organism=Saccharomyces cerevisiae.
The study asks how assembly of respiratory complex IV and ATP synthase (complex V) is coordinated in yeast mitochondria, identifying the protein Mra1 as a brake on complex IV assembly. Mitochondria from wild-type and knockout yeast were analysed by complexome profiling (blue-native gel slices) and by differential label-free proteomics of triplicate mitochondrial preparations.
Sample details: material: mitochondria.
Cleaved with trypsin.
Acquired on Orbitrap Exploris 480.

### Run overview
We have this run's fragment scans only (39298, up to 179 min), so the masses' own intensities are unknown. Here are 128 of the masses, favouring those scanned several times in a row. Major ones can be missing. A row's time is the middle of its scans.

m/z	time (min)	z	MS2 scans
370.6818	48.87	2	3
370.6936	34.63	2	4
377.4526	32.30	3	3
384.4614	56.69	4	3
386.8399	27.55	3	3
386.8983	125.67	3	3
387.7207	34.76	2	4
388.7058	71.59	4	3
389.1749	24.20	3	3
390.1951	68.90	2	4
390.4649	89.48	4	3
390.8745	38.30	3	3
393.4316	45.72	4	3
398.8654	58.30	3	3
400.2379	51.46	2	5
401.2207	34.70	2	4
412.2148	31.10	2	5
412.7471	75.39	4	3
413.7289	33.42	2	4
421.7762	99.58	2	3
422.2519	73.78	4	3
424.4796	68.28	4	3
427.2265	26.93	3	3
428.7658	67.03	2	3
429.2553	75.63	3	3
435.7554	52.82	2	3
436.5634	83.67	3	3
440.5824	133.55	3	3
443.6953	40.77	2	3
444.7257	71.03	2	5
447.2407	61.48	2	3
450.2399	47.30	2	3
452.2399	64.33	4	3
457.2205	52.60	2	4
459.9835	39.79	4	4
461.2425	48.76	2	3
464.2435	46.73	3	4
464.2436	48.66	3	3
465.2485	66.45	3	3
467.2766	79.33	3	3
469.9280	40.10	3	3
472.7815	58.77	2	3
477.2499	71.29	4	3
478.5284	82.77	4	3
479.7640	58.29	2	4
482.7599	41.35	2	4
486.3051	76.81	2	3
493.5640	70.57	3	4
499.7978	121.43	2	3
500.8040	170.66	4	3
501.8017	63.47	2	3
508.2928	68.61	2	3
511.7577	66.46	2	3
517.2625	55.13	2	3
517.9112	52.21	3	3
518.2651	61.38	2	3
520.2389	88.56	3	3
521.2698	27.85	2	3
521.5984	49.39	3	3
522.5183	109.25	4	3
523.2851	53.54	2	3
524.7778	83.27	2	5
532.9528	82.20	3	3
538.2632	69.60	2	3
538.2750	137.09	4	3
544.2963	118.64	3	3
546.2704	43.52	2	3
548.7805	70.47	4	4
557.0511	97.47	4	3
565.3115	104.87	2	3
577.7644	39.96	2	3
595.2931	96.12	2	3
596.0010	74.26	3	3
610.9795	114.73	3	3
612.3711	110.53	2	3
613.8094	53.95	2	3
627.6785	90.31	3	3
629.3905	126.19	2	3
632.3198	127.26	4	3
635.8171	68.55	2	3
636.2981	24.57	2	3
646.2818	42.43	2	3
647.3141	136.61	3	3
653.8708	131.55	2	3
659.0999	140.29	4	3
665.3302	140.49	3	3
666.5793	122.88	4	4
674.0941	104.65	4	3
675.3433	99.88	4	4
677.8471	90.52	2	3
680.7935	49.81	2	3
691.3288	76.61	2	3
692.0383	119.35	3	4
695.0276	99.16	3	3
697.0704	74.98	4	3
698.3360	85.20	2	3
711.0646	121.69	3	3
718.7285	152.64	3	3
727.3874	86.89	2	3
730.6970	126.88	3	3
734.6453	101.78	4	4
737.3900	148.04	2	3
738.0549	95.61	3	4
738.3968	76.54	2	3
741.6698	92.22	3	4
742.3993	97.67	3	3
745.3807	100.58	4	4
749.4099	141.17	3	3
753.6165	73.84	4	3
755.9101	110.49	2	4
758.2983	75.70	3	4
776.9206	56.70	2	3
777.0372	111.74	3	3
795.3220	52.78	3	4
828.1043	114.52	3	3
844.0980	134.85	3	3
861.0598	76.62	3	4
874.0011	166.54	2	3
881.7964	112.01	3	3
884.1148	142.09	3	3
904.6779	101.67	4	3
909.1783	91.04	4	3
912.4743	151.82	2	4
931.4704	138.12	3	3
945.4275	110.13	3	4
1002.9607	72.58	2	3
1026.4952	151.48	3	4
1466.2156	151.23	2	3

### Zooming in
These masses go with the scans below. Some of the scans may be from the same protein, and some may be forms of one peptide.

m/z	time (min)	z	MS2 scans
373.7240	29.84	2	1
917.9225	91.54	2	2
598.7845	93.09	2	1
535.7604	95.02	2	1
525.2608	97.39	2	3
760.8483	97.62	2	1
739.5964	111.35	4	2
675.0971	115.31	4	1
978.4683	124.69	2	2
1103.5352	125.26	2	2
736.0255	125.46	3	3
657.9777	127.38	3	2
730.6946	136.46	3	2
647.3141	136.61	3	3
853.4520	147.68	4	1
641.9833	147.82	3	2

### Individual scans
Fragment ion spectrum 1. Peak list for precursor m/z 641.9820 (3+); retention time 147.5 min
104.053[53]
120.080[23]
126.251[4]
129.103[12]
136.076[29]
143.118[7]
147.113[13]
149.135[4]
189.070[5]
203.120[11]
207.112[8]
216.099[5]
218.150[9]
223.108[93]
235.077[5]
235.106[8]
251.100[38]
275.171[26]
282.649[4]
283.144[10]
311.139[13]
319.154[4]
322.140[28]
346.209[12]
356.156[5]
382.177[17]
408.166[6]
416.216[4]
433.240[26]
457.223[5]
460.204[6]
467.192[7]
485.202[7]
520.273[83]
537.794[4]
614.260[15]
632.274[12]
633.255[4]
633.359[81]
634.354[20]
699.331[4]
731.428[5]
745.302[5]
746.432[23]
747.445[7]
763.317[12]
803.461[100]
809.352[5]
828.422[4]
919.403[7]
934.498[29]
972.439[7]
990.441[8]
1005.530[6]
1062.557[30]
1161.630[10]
Interpreted peaks:
147.11 y1
218.15 y2
275.17 y3
346.21 y4
433.24 y5
520.27 y6
633.36 y7
746.43 y8
803.46 y9
934.50 y10
1005.53 y11
1062.56 y12
1161.63 y13
251.10 b2
322.14 b3
485.20 b4
632.27 b5
763.32 b6
919.40 b8
990.44 b9
129.10 y1-H2O
416.22 y5-NH3
828.42 y17-H2O++
467.19 b4-H2O
614.26 b5-H2O
745.30 b6-H2O
972.44 b9-H2O
223.11 a2
189.07 MG internal
207.11 YA-CO internal
216.10 SAG internal
235.11 YA internal
283.14 YF-CO internal
311.14 YF internal
382.18 AYF internal
104.05 immonium M
120.08 immonium F
136.08 immonium Y
ID: SYAYFMVGAMGLLSSAGAK
Match confidence: 0.99
From: Cytochrome b-c1 complex subunit Rieske, mitochondrial (RIP1, P08067)

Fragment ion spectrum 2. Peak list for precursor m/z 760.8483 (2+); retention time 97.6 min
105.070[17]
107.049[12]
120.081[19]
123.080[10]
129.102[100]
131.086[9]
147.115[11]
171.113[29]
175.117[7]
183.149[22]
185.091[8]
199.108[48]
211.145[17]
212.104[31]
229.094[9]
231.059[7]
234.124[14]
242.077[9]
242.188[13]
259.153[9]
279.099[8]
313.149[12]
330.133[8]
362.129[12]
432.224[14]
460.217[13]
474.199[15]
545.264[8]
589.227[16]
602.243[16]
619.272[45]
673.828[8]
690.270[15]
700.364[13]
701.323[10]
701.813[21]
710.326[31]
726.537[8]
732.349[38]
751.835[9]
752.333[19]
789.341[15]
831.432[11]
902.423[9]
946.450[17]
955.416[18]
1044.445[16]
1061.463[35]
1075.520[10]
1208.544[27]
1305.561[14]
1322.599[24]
Interpreted peaks:
362.13 y3
619.27 y5
732.35 y6
831.43 y7
946.45 y8
1061.46 y9
1208.54 y10
1322.60 y11
710.33 y12++
199.11 b2
313.15 b3
460.22 b4
690.27 b6
789.34 b7
902.42 b8
231.06 y2-NH3
602.24 y5-NH3
1044.45 y9-NH3
1305.56 y11-NH3
701.32 y12-H2O++
701.81 y12-NH3++
171.11 a2
432.22 a4
751.84 precursor-H2O++
752.33 precursor-NH3++
212.10 PN internal
229.09 NN internal
242.19 LK internal
474.20 PNFD internal
589.23 PNFDD internal
120.08 immonium F
ID: TPNFDDVLKENND
Match confidence: 0.99
From: Cytochrome b-c1 complex subunit Rieske, mitochondrial (RIP1, P08067)

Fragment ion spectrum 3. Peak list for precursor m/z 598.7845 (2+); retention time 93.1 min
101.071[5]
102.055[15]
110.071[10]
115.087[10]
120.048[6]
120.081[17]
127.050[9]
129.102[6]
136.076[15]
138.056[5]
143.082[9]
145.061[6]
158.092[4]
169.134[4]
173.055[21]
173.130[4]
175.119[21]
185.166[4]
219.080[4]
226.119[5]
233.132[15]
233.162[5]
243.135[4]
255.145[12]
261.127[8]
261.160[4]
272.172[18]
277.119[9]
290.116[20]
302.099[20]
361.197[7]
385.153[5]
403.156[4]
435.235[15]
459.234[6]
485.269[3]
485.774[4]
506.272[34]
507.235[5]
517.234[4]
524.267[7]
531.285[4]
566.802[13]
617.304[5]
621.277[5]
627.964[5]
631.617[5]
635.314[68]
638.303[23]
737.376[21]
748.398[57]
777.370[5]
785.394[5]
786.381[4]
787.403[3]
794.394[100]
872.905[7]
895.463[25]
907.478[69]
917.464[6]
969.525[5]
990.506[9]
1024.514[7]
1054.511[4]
Interpreted peaks:
175.12 y1
272.17 y2
435.24 y3
506.27 y4
635.31 y5
748.40 y6
895.46 y7
1024.51 y8
173.06 b2
302.10 b3
158.09 y1-NH3
255.15 y2-NH3
617.30 y5-H2O
145.06 a2
243.14 LE internal
261.16 FL internal
277.12 EF internal
102.06 immonium E
120.08 immonium F
136.08 immonium Y
ID: GDEFLEAYPR
Match confidence: 0.99
From: Tafazzin (TAZ1, Q06510)

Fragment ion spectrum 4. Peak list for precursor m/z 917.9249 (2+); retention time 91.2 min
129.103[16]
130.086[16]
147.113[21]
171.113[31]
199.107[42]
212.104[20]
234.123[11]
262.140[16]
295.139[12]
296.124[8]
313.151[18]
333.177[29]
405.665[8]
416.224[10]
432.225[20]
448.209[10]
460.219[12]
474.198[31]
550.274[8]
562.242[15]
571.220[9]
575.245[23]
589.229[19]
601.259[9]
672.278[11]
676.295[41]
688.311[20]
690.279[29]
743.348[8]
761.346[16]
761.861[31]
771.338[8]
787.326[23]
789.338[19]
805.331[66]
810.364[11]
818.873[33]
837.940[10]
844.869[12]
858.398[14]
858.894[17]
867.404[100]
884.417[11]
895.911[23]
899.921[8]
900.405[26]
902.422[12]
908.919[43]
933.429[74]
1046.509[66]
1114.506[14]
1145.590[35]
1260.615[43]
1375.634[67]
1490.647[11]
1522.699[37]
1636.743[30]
Compared with scan 2, the neutral mass is about 314.15 Da heavier. The peaks in common include scan 2's b2, b3, b4, b6, b7 and b8. Moved by the same mass: that scan's y3 to 676.30 (y6 here), y5 to 933.43 (y8 here), y6 to 1046.51 (y9 here), y7 to 1145.59 (y10 here), y8 to 1260.62 (y11 here).
Interpreted peaks:
147.11 y1
262.14 y2
333.18 y3
448.21 y4
562.24 y5
676.30 y6
805.33 y7
933.43 y8
1046.51 y9
1145.59 y10
1260.62 y11
1375.63 y12
688.31 y12++
1522.70 y13
761.86 y13++
1636.74 y14
818.87 y14++
867.40 y15++
199.11 b2
313.15 b3
460.22 b4
575.25 b5
690.28 b6
789.34 b7
902.42 b8
844.87 b15++
129.10 y1-H2O
130.09 y1-NH3
787.33 y7-H2O
810.36 y14-NH3++
858.40 y15-H2O++
858.89 y15-NH3++
295.14 b3-H2O
296.12 b3-NH3
771.34 b7-H2O
884.42 b8-H2O
171.11 a2
432.23 a4
761.35 a7
908.92 precursor-H2O++
212.10 PN internal
474.20 PNFD internal
589.23 PNFDD internal
ID: TPNFDDVLKENNDADK
Match confidence: 0.99
From: Cytochrome b-c1 complex subunit Rieske, mitochondrial (RIP1, P08067)

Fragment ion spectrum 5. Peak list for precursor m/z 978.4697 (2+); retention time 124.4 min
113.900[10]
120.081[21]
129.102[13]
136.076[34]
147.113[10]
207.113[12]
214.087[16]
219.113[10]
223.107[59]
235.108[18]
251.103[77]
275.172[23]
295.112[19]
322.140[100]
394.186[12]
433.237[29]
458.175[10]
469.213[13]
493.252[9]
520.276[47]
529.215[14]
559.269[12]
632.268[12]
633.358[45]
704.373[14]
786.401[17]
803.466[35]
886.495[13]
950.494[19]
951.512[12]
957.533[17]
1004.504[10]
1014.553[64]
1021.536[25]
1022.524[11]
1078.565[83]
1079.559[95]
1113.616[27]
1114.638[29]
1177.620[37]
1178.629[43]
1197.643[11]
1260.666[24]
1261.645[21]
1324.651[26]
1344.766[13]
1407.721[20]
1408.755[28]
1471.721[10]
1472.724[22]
Relative to scan 1, the neutral mass is about 32.00 Da heavier. Recurring here: scan 1's b3, b5, y1, y3, y5, y6, y7 and y9.
Interpreted peaks:
147.11 y1
275.17 y3
433.24 y5
520.28 y6
633.36 y7
803.47 y9
950.49 y10
1021.54 y11
1078.57 y12
1177.62 y13
1324.65 y14
1471.72 y15
251.10 b2
322.14 b3
632.27 b5
129.10 y1-H2O
886.50 y10-CH4SO
957.53 y11-CH4SO
1004.50 y11-NH3
1014.55 y12-CH4SO
1260.67 y14-CH4SO
223.11 a2
207.11 YA-CO internal
235.11 YA internal
295.11 FM[Oxidation] internal
458.18 YFM[Oxidation] internal
529.22 AYFM[Oxidation] internal
120.08 immonium F
136.08 immonium Y
1079.56 y12 isotope
1178.63 y13 isotope
ID: SYAYFM[Oxidation]VGAM[Oxidation]GLLSSAGAK
Match confidence: 0.99
From: Cytochrome b-c1 complex subunit Rieske, mitochondrial (RIP1, P08067)

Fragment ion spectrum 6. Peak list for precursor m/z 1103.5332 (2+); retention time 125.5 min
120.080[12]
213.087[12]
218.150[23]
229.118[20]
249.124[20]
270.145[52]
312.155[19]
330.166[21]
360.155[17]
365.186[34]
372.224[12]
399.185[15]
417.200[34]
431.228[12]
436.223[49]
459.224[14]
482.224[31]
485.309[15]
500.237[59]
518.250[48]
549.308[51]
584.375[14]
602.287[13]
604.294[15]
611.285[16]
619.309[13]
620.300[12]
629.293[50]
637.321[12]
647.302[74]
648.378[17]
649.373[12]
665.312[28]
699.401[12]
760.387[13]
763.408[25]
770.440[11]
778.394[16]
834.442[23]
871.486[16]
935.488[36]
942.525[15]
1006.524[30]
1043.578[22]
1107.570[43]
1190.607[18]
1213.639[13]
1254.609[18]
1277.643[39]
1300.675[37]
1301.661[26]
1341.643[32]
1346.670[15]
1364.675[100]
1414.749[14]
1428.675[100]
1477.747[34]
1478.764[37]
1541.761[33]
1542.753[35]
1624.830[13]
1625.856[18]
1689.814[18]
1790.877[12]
Interpreted peaks:
218.15 y2
365.19 y3
436.22 y4
549.31 y5
648.38 y6
763.41 y7
834.44 y8
935.49 y9
1006.52 y10
1107.57 y11
1254.61 y12
1341.64 y13
1428.68 y14
1541.76 y15
417.20 b4
518.25 b5
665.31 b6
778.39 b7
372.22 y4-CH4SO
485.31 y5-CH4SO
584.38 y6-CH4SO
699.40 y7-CH4SO
770.44 y8-CH4SO
871.49 y9-CH4SO
942.53 y10-CH4SO
1043.58 y11-CH4SO
1190.61 y12-CH4SO
1277.64 y13-CH4SO
1364.68 y14-CH4SO
1624.83 y16-CH4SO
270.15 b3-H2O
399.19 b4-H2O
500.24 b5-H2O
647.30 b6-H2O
760.39 b7-H2O
637.32 a6
229.12 VE internal
249.12 TF internal
312.16 TVE-H2O internal
330.17 TVE internal
120.08 immonium F
1542.75 y15 isotope
ID: STVETFISSM[Oxidation]TATADVLAM[Oxidation]AK
Match confidence: 0.99
From: Cytochrome b-c1 complex subunit Rieske, mitochondrial (RIP1, P08067)

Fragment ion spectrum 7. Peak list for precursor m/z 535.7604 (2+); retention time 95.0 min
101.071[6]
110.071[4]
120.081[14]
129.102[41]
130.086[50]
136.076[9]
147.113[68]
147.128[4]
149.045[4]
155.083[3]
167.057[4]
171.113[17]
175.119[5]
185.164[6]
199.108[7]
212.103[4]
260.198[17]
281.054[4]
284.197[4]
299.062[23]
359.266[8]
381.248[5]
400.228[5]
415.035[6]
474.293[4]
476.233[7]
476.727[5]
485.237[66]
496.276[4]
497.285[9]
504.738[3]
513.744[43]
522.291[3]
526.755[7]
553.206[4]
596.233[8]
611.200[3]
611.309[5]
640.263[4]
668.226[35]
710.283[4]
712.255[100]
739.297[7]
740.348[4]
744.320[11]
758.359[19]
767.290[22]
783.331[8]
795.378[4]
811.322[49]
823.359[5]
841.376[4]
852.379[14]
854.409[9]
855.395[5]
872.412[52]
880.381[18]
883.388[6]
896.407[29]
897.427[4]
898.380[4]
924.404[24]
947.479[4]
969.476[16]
Compared with scan 2, this peptide measures about 450.18 Da lighter. The peaks in common include scan 2's b2. Moved by the same mass, divided by the ion's charge: scan 2's y8 to 496.28 (y4 here), y10 to 758.36 (y6 here), y11 to 872.41 (y7 here), y12++ to 485.24 (y8++ here).
Interpreted peaks:
147.11 y1
260.20 y2
359.27 y3
496.28 y4
611.31 y5
758.36 y6
872.41 y7
969.48 y8
485.24 y8++
199.11 b2
712.26 b6
811.32 b7
924.40 b8
129.10 y1-H2O
130.09 y1-NH3
854.41 y7-H2O
855.40 y7-NH3
476.23 y8-H2O++
476.73 y8-NH3++
171.11 a2
783.33 a7
896.41 a8
526.76 precursor-H2O++
212.10 PN internal
120.08 immonium F
ID: TPNFDDVLK + a sodium ion in place of a proton (+21.982 Da) (site open)
Match confidence: 0.90
From: Cytochrome b-c1 complex subunit Rieske, mitochondrial (RIP1, P08067)

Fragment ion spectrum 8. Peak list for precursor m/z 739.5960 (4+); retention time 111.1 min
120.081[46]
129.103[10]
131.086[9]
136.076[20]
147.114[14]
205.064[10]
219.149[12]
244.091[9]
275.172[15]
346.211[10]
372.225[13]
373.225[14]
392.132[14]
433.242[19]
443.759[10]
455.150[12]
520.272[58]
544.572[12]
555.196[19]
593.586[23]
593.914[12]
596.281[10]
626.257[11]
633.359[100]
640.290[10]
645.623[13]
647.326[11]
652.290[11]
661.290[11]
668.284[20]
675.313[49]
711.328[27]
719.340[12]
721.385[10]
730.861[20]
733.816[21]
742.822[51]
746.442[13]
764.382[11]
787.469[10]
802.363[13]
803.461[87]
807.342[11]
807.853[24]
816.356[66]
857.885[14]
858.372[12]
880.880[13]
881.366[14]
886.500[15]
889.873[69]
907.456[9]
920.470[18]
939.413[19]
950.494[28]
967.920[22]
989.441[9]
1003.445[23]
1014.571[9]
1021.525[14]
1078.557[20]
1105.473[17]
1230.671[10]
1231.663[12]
Relative to scan 5, the neutral mass is about 999.43 Da heavier. The peaks in common include that scan's y3, y5, y6, y7, y9, y10, y11 and y12.
Interpreted peaks:
147.11 y1
275.17 y3
346.21 y4
433.24 y5
520.27 y6
633.36 y7
746.44 y8
803.46 y9
950.49 y10
1021.53 y11
1078.56 y12
244.09 b2
661.29 b12++
742.82 b13++
816.36 b14++
544.57 b14+++
889.87 b15++
593.59 b15+++
939.41 b16++
967.92 b17++
645.62 b17+++
1003.45 b18++
1105.47 b20++
129.10 y1-H2O
886.50 y10-CH4SO
455.15 b4-H2O
652.29 b12-H2O++
733.82 b13-H2O++
807.34 b14-H2O++
807.85 b14-NH3++
880.88 b15-H2O++
881.37 b15-NH3++
205.06 M[Oxidation]G internal
120.08 immonium F
136.08 immonium Y
ID: ENNDADKGRSYAYFM[Oxidation]VGAM[Oxidation]GLLSSAGAK
Match confidence: 0.99
From: Cytochrome b-c1 complex subunit Rieske, mitochondrial (RIP1, P08067)

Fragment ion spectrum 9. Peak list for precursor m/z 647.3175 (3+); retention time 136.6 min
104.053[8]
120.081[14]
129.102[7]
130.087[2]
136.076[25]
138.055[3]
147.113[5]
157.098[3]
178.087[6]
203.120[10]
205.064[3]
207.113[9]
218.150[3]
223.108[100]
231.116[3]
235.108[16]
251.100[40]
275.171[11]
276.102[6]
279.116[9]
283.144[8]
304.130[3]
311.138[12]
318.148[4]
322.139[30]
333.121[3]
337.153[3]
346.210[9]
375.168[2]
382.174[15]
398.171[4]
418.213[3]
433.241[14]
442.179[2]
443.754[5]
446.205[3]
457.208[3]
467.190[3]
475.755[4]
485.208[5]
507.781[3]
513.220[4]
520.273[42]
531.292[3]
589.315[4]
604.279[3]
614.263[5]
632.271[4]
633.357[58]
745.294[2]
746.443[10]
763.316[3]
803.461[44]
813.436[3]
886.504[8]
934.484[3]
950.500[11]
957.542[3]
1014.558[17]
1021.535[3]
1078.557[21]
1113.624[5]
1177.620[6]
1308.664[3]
Compared with scan 5, the neutral mass is about 15.99 Da lighter. The peaks in common include that scan's y5, y6, y7, y9, y10, y11, y12 and y13. Shifted by that mass: scan 5's y14 to 1308.66.
Interpreted peaks:
147.11 y1
218.15 y2
275.17 y3
346.21 y4
433.24 y5
520.27 y6
633.36 y7
746.44 y8
803.46 y9
950.50 y10
475.76 y10++
1021.54 y11
1078.56 y12
1177.62 y13
589.32 y13++
1308.66 y14
251.10 b2
322.14 b3
485.21 b4
632.27 b5
763.32 b6
129.10 y1-H2O
130.09 y1-NH3
886.50 y10-CH4SO
443.75 y10-CH4SO++
957.54 y11-CH4SO
1014.56 y12-CH4SO
1113.62 y13-CH4SO
304.13 b3-H2O
467.19 b4-H2O
614.26 b5-H2O
745.29 b6-H2O
223.11 a2
457.21 a4
604.28 a5
157.10 VG internal
203.12 MV-CO internal
205.06 M[Oxidation]G internal
207.11 YA-CO internal
231.12 MV internal
235.11 YA internal
276.10 GAM[Oxidation] internal
279.12 FM internal
283.14 YF-CO internal
311.14 YF internal
318.15 M[Oxidation]GL internal
333.12 GAM[Oxidation]G internal
375.17 VGAM[Oxidation] internal
382.17 AYF internal
398.17 YAY internal
442.18 YFM internal
513.22 AYFM internal
104.05 immonium M
120.08 immonium F
136.08 immonium Y
ID: SYAYFMVGAM[Oxidation]GLLSSAGAK
Match confidence: 0.99
From: Cytochrome b-c1 complex subunit Rieske, mitochondrial (RIP1, P08067)

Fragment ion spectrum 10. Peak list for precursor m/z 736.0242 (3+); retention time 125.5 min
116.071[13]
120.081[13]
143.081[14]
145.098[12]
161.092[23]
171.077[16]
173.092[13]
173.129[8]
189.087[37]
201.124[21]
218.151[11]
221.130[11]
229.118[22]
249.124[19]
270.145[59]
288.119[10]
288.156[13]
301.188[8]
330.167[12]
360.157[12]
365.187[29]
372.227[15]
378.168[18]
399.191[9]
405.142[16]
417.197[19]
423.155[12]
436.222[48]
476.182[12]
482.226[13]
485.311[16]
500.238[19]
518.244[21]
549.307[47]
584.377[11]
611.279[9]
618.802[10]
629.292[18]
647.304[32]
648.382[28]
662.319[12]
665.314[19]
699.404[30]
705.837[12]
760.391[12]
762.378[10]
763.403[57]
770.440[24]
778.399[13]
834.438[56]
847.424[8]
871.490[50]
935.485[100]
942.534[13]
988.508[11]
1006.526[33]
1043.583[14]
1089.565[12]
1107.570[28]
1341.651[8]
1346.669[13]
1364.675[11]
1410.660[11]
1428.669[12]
Same neutral mass as scan 6, at another charge and at about the same time. Recurring here: that scan's y6, y7, y8, y9, y10, y11, y13 and y14.
Interpreted peaks:
218.15 y2
365.19 y3
436.22 y4
549.31 y5
648.38 y6
763.40 y7
834.44 y8
935.49 y9
1006.53 y10
1107.57 y11
1341.65 y13
1428.67 y14
189.09 b2
288.16 b3
417.20 b4
518.24 b5
665.31 b6
778.40 b7
201.12 y2-NH3
301.19 y3-CH4SO
372.23 y4-CH4SO
485.31 y5-CH4SO
584.38 y6-CH4SO
699.40 y7-CH4SO
770.44 y8-CH4SO
871.49 y9-CH4SO
988.51 y10-H2O
1089.57 y11-H2O
618.80 y12-H2O++
662.32 y13-H2O++
1364.68 y14-CH4SO
1410.66 y14-H2O
705.84 y14-H2O++
762.38 y15-H2O++
171.08 b2-H2O
270.15 b3-H2O
399.19 b4-H2O
500.24 b5-H2O
647.30 b6-H2O
760.39 b7-H2O
847.42 b8-H2O
161.09 a2
145.10 TA-CO internal
173.09 TA internal
221.13 TF-CO internal
229.12 VE internal
249.12 TF internal
288.12 TAD internal
330.17 TVE internal
360.16 ETF-H2O internal
378.17 ETF internal
423.16 SSM[Oxidation]T internal
120.08 immonium F
ID: STVETFISSM[Oxidation]TATADVLAM[Oxidation]AK
Match confidence: 0.99
From: Cytochrome b-c1 complex subunit Rieske, mitochondrial (RIP1, P08067)

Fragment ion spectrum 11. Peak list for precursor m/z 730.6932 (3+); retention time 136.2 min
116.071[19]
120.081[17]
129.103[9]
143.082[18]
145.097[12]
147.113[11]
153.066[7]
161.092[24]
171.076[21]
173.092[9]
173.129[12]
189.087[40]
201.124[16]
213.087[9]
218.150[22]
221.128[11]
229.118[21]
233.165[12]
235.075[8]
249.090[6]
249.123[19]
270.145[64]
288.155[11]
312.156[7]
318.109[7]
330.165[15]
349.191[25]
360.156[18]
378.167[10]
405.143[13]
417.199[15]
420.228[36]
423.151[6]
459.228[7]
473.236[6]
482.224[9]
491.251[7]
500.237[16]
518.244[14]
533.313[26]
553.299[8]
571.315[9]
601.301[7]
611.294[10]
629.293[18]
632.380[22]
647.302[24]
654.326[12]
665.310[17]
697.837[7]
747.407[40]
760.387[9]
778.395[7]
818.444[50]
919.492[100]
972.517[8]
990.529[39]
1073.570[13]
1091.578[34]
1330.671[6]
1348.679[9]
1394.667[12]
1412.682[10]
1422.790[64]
Relative to scan 10, the neutral mass is about 15.99 Da lighter. The peaks in common include that scan's b2, b3, b4, b5, b6, b7 and y2. Moved by the same mass: that scan's y3 to 349.19, y4 to 420.23, y5 to 533.31, y6 to 632.38, y7 to 747.41.
Interpreted peaks:
147.11 y1
218.15 y2
349.19 y3
420.23 y4
533.31 y5
632.38 y6
747.41 y7
818.44 y8
919.49 y9
990.53 y10
1091.58 y11
1412.68 y14
189.09 b2
288.16 b3
417.20 b4
518.24 b5
665.31 b6
778.40 b7
129.10 y1-H2O
201.12 y2-NH3
972.52 y10-H2O
1073.57 y11-H2O
611.29 y12-NH3++
654.33 y13-H2O++
1348.68 y14-CH4SO
1394.67 y14-H2O
697.84 y14-H2O++
171.08 b2-H2O
270.15 b3-H2O
500.24 b5-H2O
647.30 b6-H2O
760.39 b7-H2O
161.09 a2
145.10 TA-CO internal
173.09 TA internal
221.13 TF-CO internal
229.12 VE internal
235.08 SM[Oxidation] internal
249.09 M[Oxidation]T internal
249.12 TF internal
312.16 TVE-H2O internal
330.17 TVE internal
360.16 ETF-H2O internal
378.17 ETF internal
423.15 SSM[Oxidation]T internal
491.25 ETFI internal
120.08 immonium F
ID: STVETFISSM[Oxidation]TATADVLAMAK
Match confidence: 0.99
From: Cytochrome b-c1 complex subunit Rieske, mitochondrial (RIP1, P08067)

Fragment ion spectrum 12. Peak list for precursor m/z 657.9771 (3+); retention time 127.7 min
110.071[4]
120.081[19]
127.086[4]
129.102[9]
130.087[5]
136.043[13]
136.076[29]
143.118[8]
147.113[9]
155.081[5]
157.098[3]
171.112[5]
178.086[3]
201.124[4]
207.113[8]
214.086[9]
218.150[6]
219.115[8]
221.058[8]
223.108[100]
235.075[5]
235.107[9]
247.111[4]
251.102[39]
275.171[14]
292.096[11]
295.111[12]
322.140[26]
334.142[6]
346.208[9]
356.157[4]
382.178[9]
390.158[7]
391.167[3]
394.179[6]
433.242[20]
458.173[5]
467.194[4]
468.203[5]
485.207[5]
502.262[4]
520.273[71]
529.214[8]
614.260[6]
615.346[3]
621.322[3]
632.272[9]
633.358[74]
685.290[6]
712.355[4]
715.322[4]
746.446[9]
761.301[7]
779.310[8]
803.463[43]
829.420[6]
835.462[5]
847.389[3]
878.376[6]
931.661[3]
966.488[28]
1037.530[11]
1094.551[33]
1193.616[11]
Relative to scan 5, the neutral mass is about 15.98 Da heavier. Recurring here: scan 5's b3, b5, y1, y3, y5, y6, y7 and y9. Moved by the same mass: scan 5's y10 to 966.49, y11 to 1037.53, y12 to 1094.55, y13 to 1193.62.
Interpreted peaks:
147.11 y1
218.15 y2
275.17 y3
346.21 y4
433.24 y5
520.27 y6
633.36 y7
746.45 y8
803.46 y9
966.49 y10
1037.53 y11
1094.55 y12
1193.62 y13
251.10 b2
322.14 b3
485.21 b4
632.27 b5
779.31 b6
878.38 b7
129.10 y1-H2O
130.09 y1-NH3
201.12 y2-NH3
502.26 y6-H2O
615.35 y7-H2O
467.19 b4-H2O
614.26 b5-H2O
761.30 b6-H2O
223.11 a2
143.12 GL-CO internal
157.10 VG internal
171.11 GL internal
207.11 YA-CO internal
219.12 M[Oxidation]V-CO internal
221.06 M[Dioxidation]G internal
235.08 AM[Dioxidation] internal
235.11 YA internal
247.11 M[Oxidation]V internal
292.10 GAM[Dioxidation] internal
295.11 FM[Oxidation] internal
334.14 M[Dioxidation]GL internal
382.18 AYF internal
391.17 VGAM[Dioxidation] internal
394.18 FM[Oxidation]V internal
458.17 YFM[Oxidation] internal
529.21 AYFM[Oxidation] internal
120.08 immonium F
136.08 immonium Y
ID: SYAYFM[Oxidation]VGAM[Dioxidation]GLLSSAGAK
Match confidence: 0.90
From: Cytochrome b-c1 complex subunit Rieske, mitochondrial (RIP1, P08067)

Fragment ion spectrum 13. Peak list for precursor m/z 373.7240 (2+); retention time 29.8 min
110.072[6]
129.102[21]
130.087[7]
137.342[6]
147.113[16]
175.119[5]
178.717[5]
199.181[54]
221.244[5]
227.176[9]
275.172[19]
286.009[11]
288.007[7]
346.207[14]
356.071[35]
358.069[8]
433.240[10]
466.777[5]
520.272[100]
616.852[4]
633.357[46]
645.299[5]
Compared with scan 1, the neutral mass is about 1177.49 Da lighter. The peaks in common include that scan's y1, y3, y4, y5, y6 and y7.
Interpreted peaks:
147.11 y1
275.17 y3
346.21 y4
433.24 y5
520.27 y6
633.36 y7
227.18 b2
129.10 y1-H2O
130.09 y1-NH3
199.18 a2
ID: LLSSAGAK
Match confidence: 0.99
From: Cytochrome b-c1 complex subunit Rieske, mitochondrial (RIP1, P08067)

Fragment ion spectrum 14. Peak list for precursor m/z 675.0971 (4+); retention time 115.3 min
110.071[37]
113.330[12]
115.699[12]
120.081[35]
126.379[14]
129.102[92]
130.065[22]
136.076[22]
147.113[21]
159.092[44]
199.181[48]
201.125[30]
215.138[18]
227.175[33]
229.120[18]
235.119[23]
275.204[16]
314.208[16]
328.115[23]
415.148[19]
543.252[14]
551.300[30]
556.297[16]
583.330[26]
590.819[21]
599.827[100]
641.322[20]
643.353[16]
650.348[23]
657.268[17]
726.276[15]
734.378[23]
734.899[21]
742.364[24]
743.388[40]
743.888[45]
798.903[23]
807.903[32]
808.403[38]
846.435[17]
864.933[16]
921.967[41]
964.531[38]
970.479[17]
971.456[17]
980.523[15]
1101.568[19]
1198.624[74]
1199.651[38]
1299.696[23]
Interpreted peaks:
147.11 y1
275.20 y2
964.53 y9
551.30 y10++
1198.62 y11
599.83 y11++
1299.70 y12
650.35 y12++
743.39 y13++
807.90 y14++
921.97 y16++
227.18 b2
314.21 b3
641.32 b6
742.36 b7
970.48 b9
129.10 y1-H2O
590.82 y11-H2O++
734.38 y13-H2O++
798.90 y14-H2O++
199.18 a2
201.13 LS internal
215.14 TL internal
229.12 LD internal
235.12 PH internal
328.12 PDD internal
415.15 SPDD internal
110.07 immonium H
159.09 immonium W
743.89 y13++ isotope
808.40 y14++ isotope
ID: LLSPDDTLDLEWTPHSEVSSSLKK
Match confidence: 0.99
From: Tafazzin (TAZ1, Q06510)

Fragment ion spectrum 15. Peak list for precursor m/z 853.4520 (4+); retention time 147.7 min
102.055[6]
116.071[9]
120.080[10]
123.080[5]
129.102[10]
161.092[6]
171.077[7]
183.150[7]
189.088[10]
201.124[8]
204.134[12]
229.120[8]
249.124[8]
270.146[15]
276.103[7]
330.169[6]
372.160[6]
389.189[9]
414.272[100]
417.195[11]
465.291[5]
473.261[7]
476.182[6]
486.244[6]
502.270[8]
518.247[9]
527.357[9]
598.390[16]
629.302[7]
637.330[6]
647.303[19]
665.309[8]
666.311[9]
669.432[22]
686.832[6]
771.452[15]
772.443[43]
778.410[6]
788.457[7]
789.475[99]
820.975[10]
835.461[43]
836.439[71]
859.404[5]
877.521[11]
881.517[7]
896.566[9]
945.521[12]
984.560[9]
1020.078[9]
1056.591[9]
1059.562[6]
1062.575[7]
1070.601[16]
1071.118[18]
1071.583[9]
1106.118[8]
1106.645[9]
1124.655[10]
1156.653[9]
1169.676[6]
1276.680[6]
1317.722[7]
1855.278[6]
Relative to scan 6, the neutral mass is about 1204.73 Da heavier. Shared peaks include that scan's b4, b5, b6 and b7.
Interpreted peaks:
204.13 y2
414.27 y4
527.36 y5
598.39 y6
669.43 y7
896.57 y9
1124.66 y11
820.98 y16++
877.52 y17++
984.56 y19++
1020.08 y20++
1070.60 y21++
1106.12 y22++
1156.65 y23++
189.09 b2
417.20 b4
518.25 b5
665.31 b6
778.41 b7
129.10 y1-H2O
1106.65 y11-H2O
171.08 b2-H2O
270.15 b3-H2O
647.30 b6-H2O
161.09 a2
201.12 TV internal
229.12 VE internal
249.12 TF internal
330.17 TVE internal
102.06 immonium E
120.08 immonium F
ID: STVETFISSM[Oxidation]TATADVLAM[Oxidation]AKVEVNLAAIPLGK
Match confidence: 0.99
From: Cytochrome b-c1 complex subunit Rieske, mitochondrial (RIP1, P08067)

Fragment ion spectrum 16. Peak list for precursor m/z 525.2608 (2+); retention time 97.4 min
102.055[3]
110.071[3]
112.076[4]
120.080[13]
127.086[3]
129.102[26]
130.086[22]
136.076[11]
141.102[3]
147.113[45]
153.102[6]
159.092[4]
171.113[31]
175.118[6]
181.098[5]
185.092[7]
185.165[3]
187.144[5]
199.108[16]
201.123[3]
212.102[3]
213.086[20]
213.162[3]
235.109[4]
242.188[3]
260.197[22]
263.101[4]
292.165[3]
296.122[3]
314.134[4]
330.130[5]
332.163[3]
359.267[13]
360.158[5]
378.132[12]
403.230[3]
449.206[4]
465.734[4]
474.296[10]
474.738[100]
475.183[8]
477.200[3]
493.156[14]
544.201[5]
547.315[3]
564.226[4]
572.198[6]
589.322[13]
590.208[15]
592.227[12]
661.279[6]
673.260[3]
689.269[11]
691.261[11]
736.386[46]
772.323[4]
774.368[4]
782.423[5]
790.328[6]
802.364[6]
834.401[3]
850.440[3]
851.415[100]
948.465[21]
Against scan 7, the neutral mass is about 21.00 Da lighter. The peaks in common include that scan's b2, y1, y2 and y3. Moved by the same mass, divided by the ion's charge: that scan's b6 to 691.26, b7 to 790.33, y7 to 851.42, y8 to 948.47, y8++ to 474.74.
Interpreted peaks:
147.11 y1
260.20 y2
359.27 y3
474.30 y4
589.32 y5
736.39 y6
851.42 y7
948.47 y8
474.74 y8++
199.11 b2
314.13 b3
691.26 b6
790.33 b7
129.10 y1-H2O
130.09 y1-NH3
242.19 y2-H2O
834.40 y7-NH3
465.73 y8-H2O++
181.10 b2-H2O
296.12 b3-H2O
772.32 b7-H2O
171.11 a2
185.09 PN[Deamidated]-CO internal
185.17 VL-CO internal
213.09 PN[Deamidated] internal
213.16 VL internal
235.11 N[Deamidated]F-CO internal
263.10 N[Deamidated]F internal
330.13 DDV internal
360.16 PN[Deamidated]F internal
378.13 N[Deamidated]FD internal
475.18 PN[Deamidated]FD internal
477.20 FDDV internal
493.16 N[Deamidated]FDD internal
590.21 PN[Deamidated]FDD internal
120.08 immonium F
ID: TPN[Deamidated]FDDVLK
Match confidence: 0.99
From: Cytochrome b-c1 complex subunit Rieske, mitochondrial (RIP1, P08067)

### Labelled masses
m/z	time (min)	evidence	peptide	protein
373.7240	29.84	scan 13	LLSSAGAK	RIP1
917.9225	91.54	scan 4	TPNFDDVLKENNDADK	RIP1
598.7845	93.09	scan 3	GDEFLEAYPR	TAZ1
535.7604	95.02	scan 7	TPNFDDVLK with a sodium ion in place of a proton (+21.982 Da) (unlocalised)	RIP1
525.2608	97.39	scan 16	TPN[Deamidated]FDDVLK	RIP1
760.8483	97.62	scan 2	TPNFDDVLKENND	RIP1
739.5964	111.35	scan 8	ENNDADKGRSYAYFM[Oxidation]VGAM[Oxidation]GLLSSAGAK	RIP1
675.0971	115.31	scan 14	LLSPDDTLDLEWTPHSEVSSSLKK	TAZ1
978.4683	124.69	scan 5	SYAYFM[Oxidation]VGAM[Oxidation]GLLSSAGAK	RIP1
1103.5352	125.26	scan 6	STVETFISSM[Oxidation]TATADVLAM[Oxidation]AK	RIP1
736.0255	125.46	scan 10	STVETFISSM[Oxidation]TATADVLAM[Oxidation]AK	RIP1
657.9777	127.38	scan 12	SYAYFM[Oxidation]VGAM[Dioxidation]GLLSSAGAK	RIP1
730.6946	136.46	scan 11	STVETFISSM[Oxidation]TATADVLAMAK	RIP1
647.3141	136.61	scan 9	SYAYFMVGAM[Oxidation]GLLSSAGAK	RIP1
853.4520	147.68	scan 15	STVETFISSM[Oxidation]TATADVLAM[Oxidation]AKVEVNLAAIPLGK	RIP1
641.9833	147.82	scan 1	SYAYFMVGAMGLLSSAGAK	RIP1

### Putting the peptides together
- Scans 1, 2, 4, 5, 6, 7, 8, 9, 10, 11, 12, 13, 15 and 16: 8 peptides of Cytochrome b-c1 complex subunit Rieske, mitochondrial (RIP1, P08067). These scans cover residues 36-105 of its 215 residues.
- Scans 3 and 14: 2 peptides of Tafazzin (TAZ1, Q06510). These scans cover residues 10-19 and 147-170 of its 381 residues.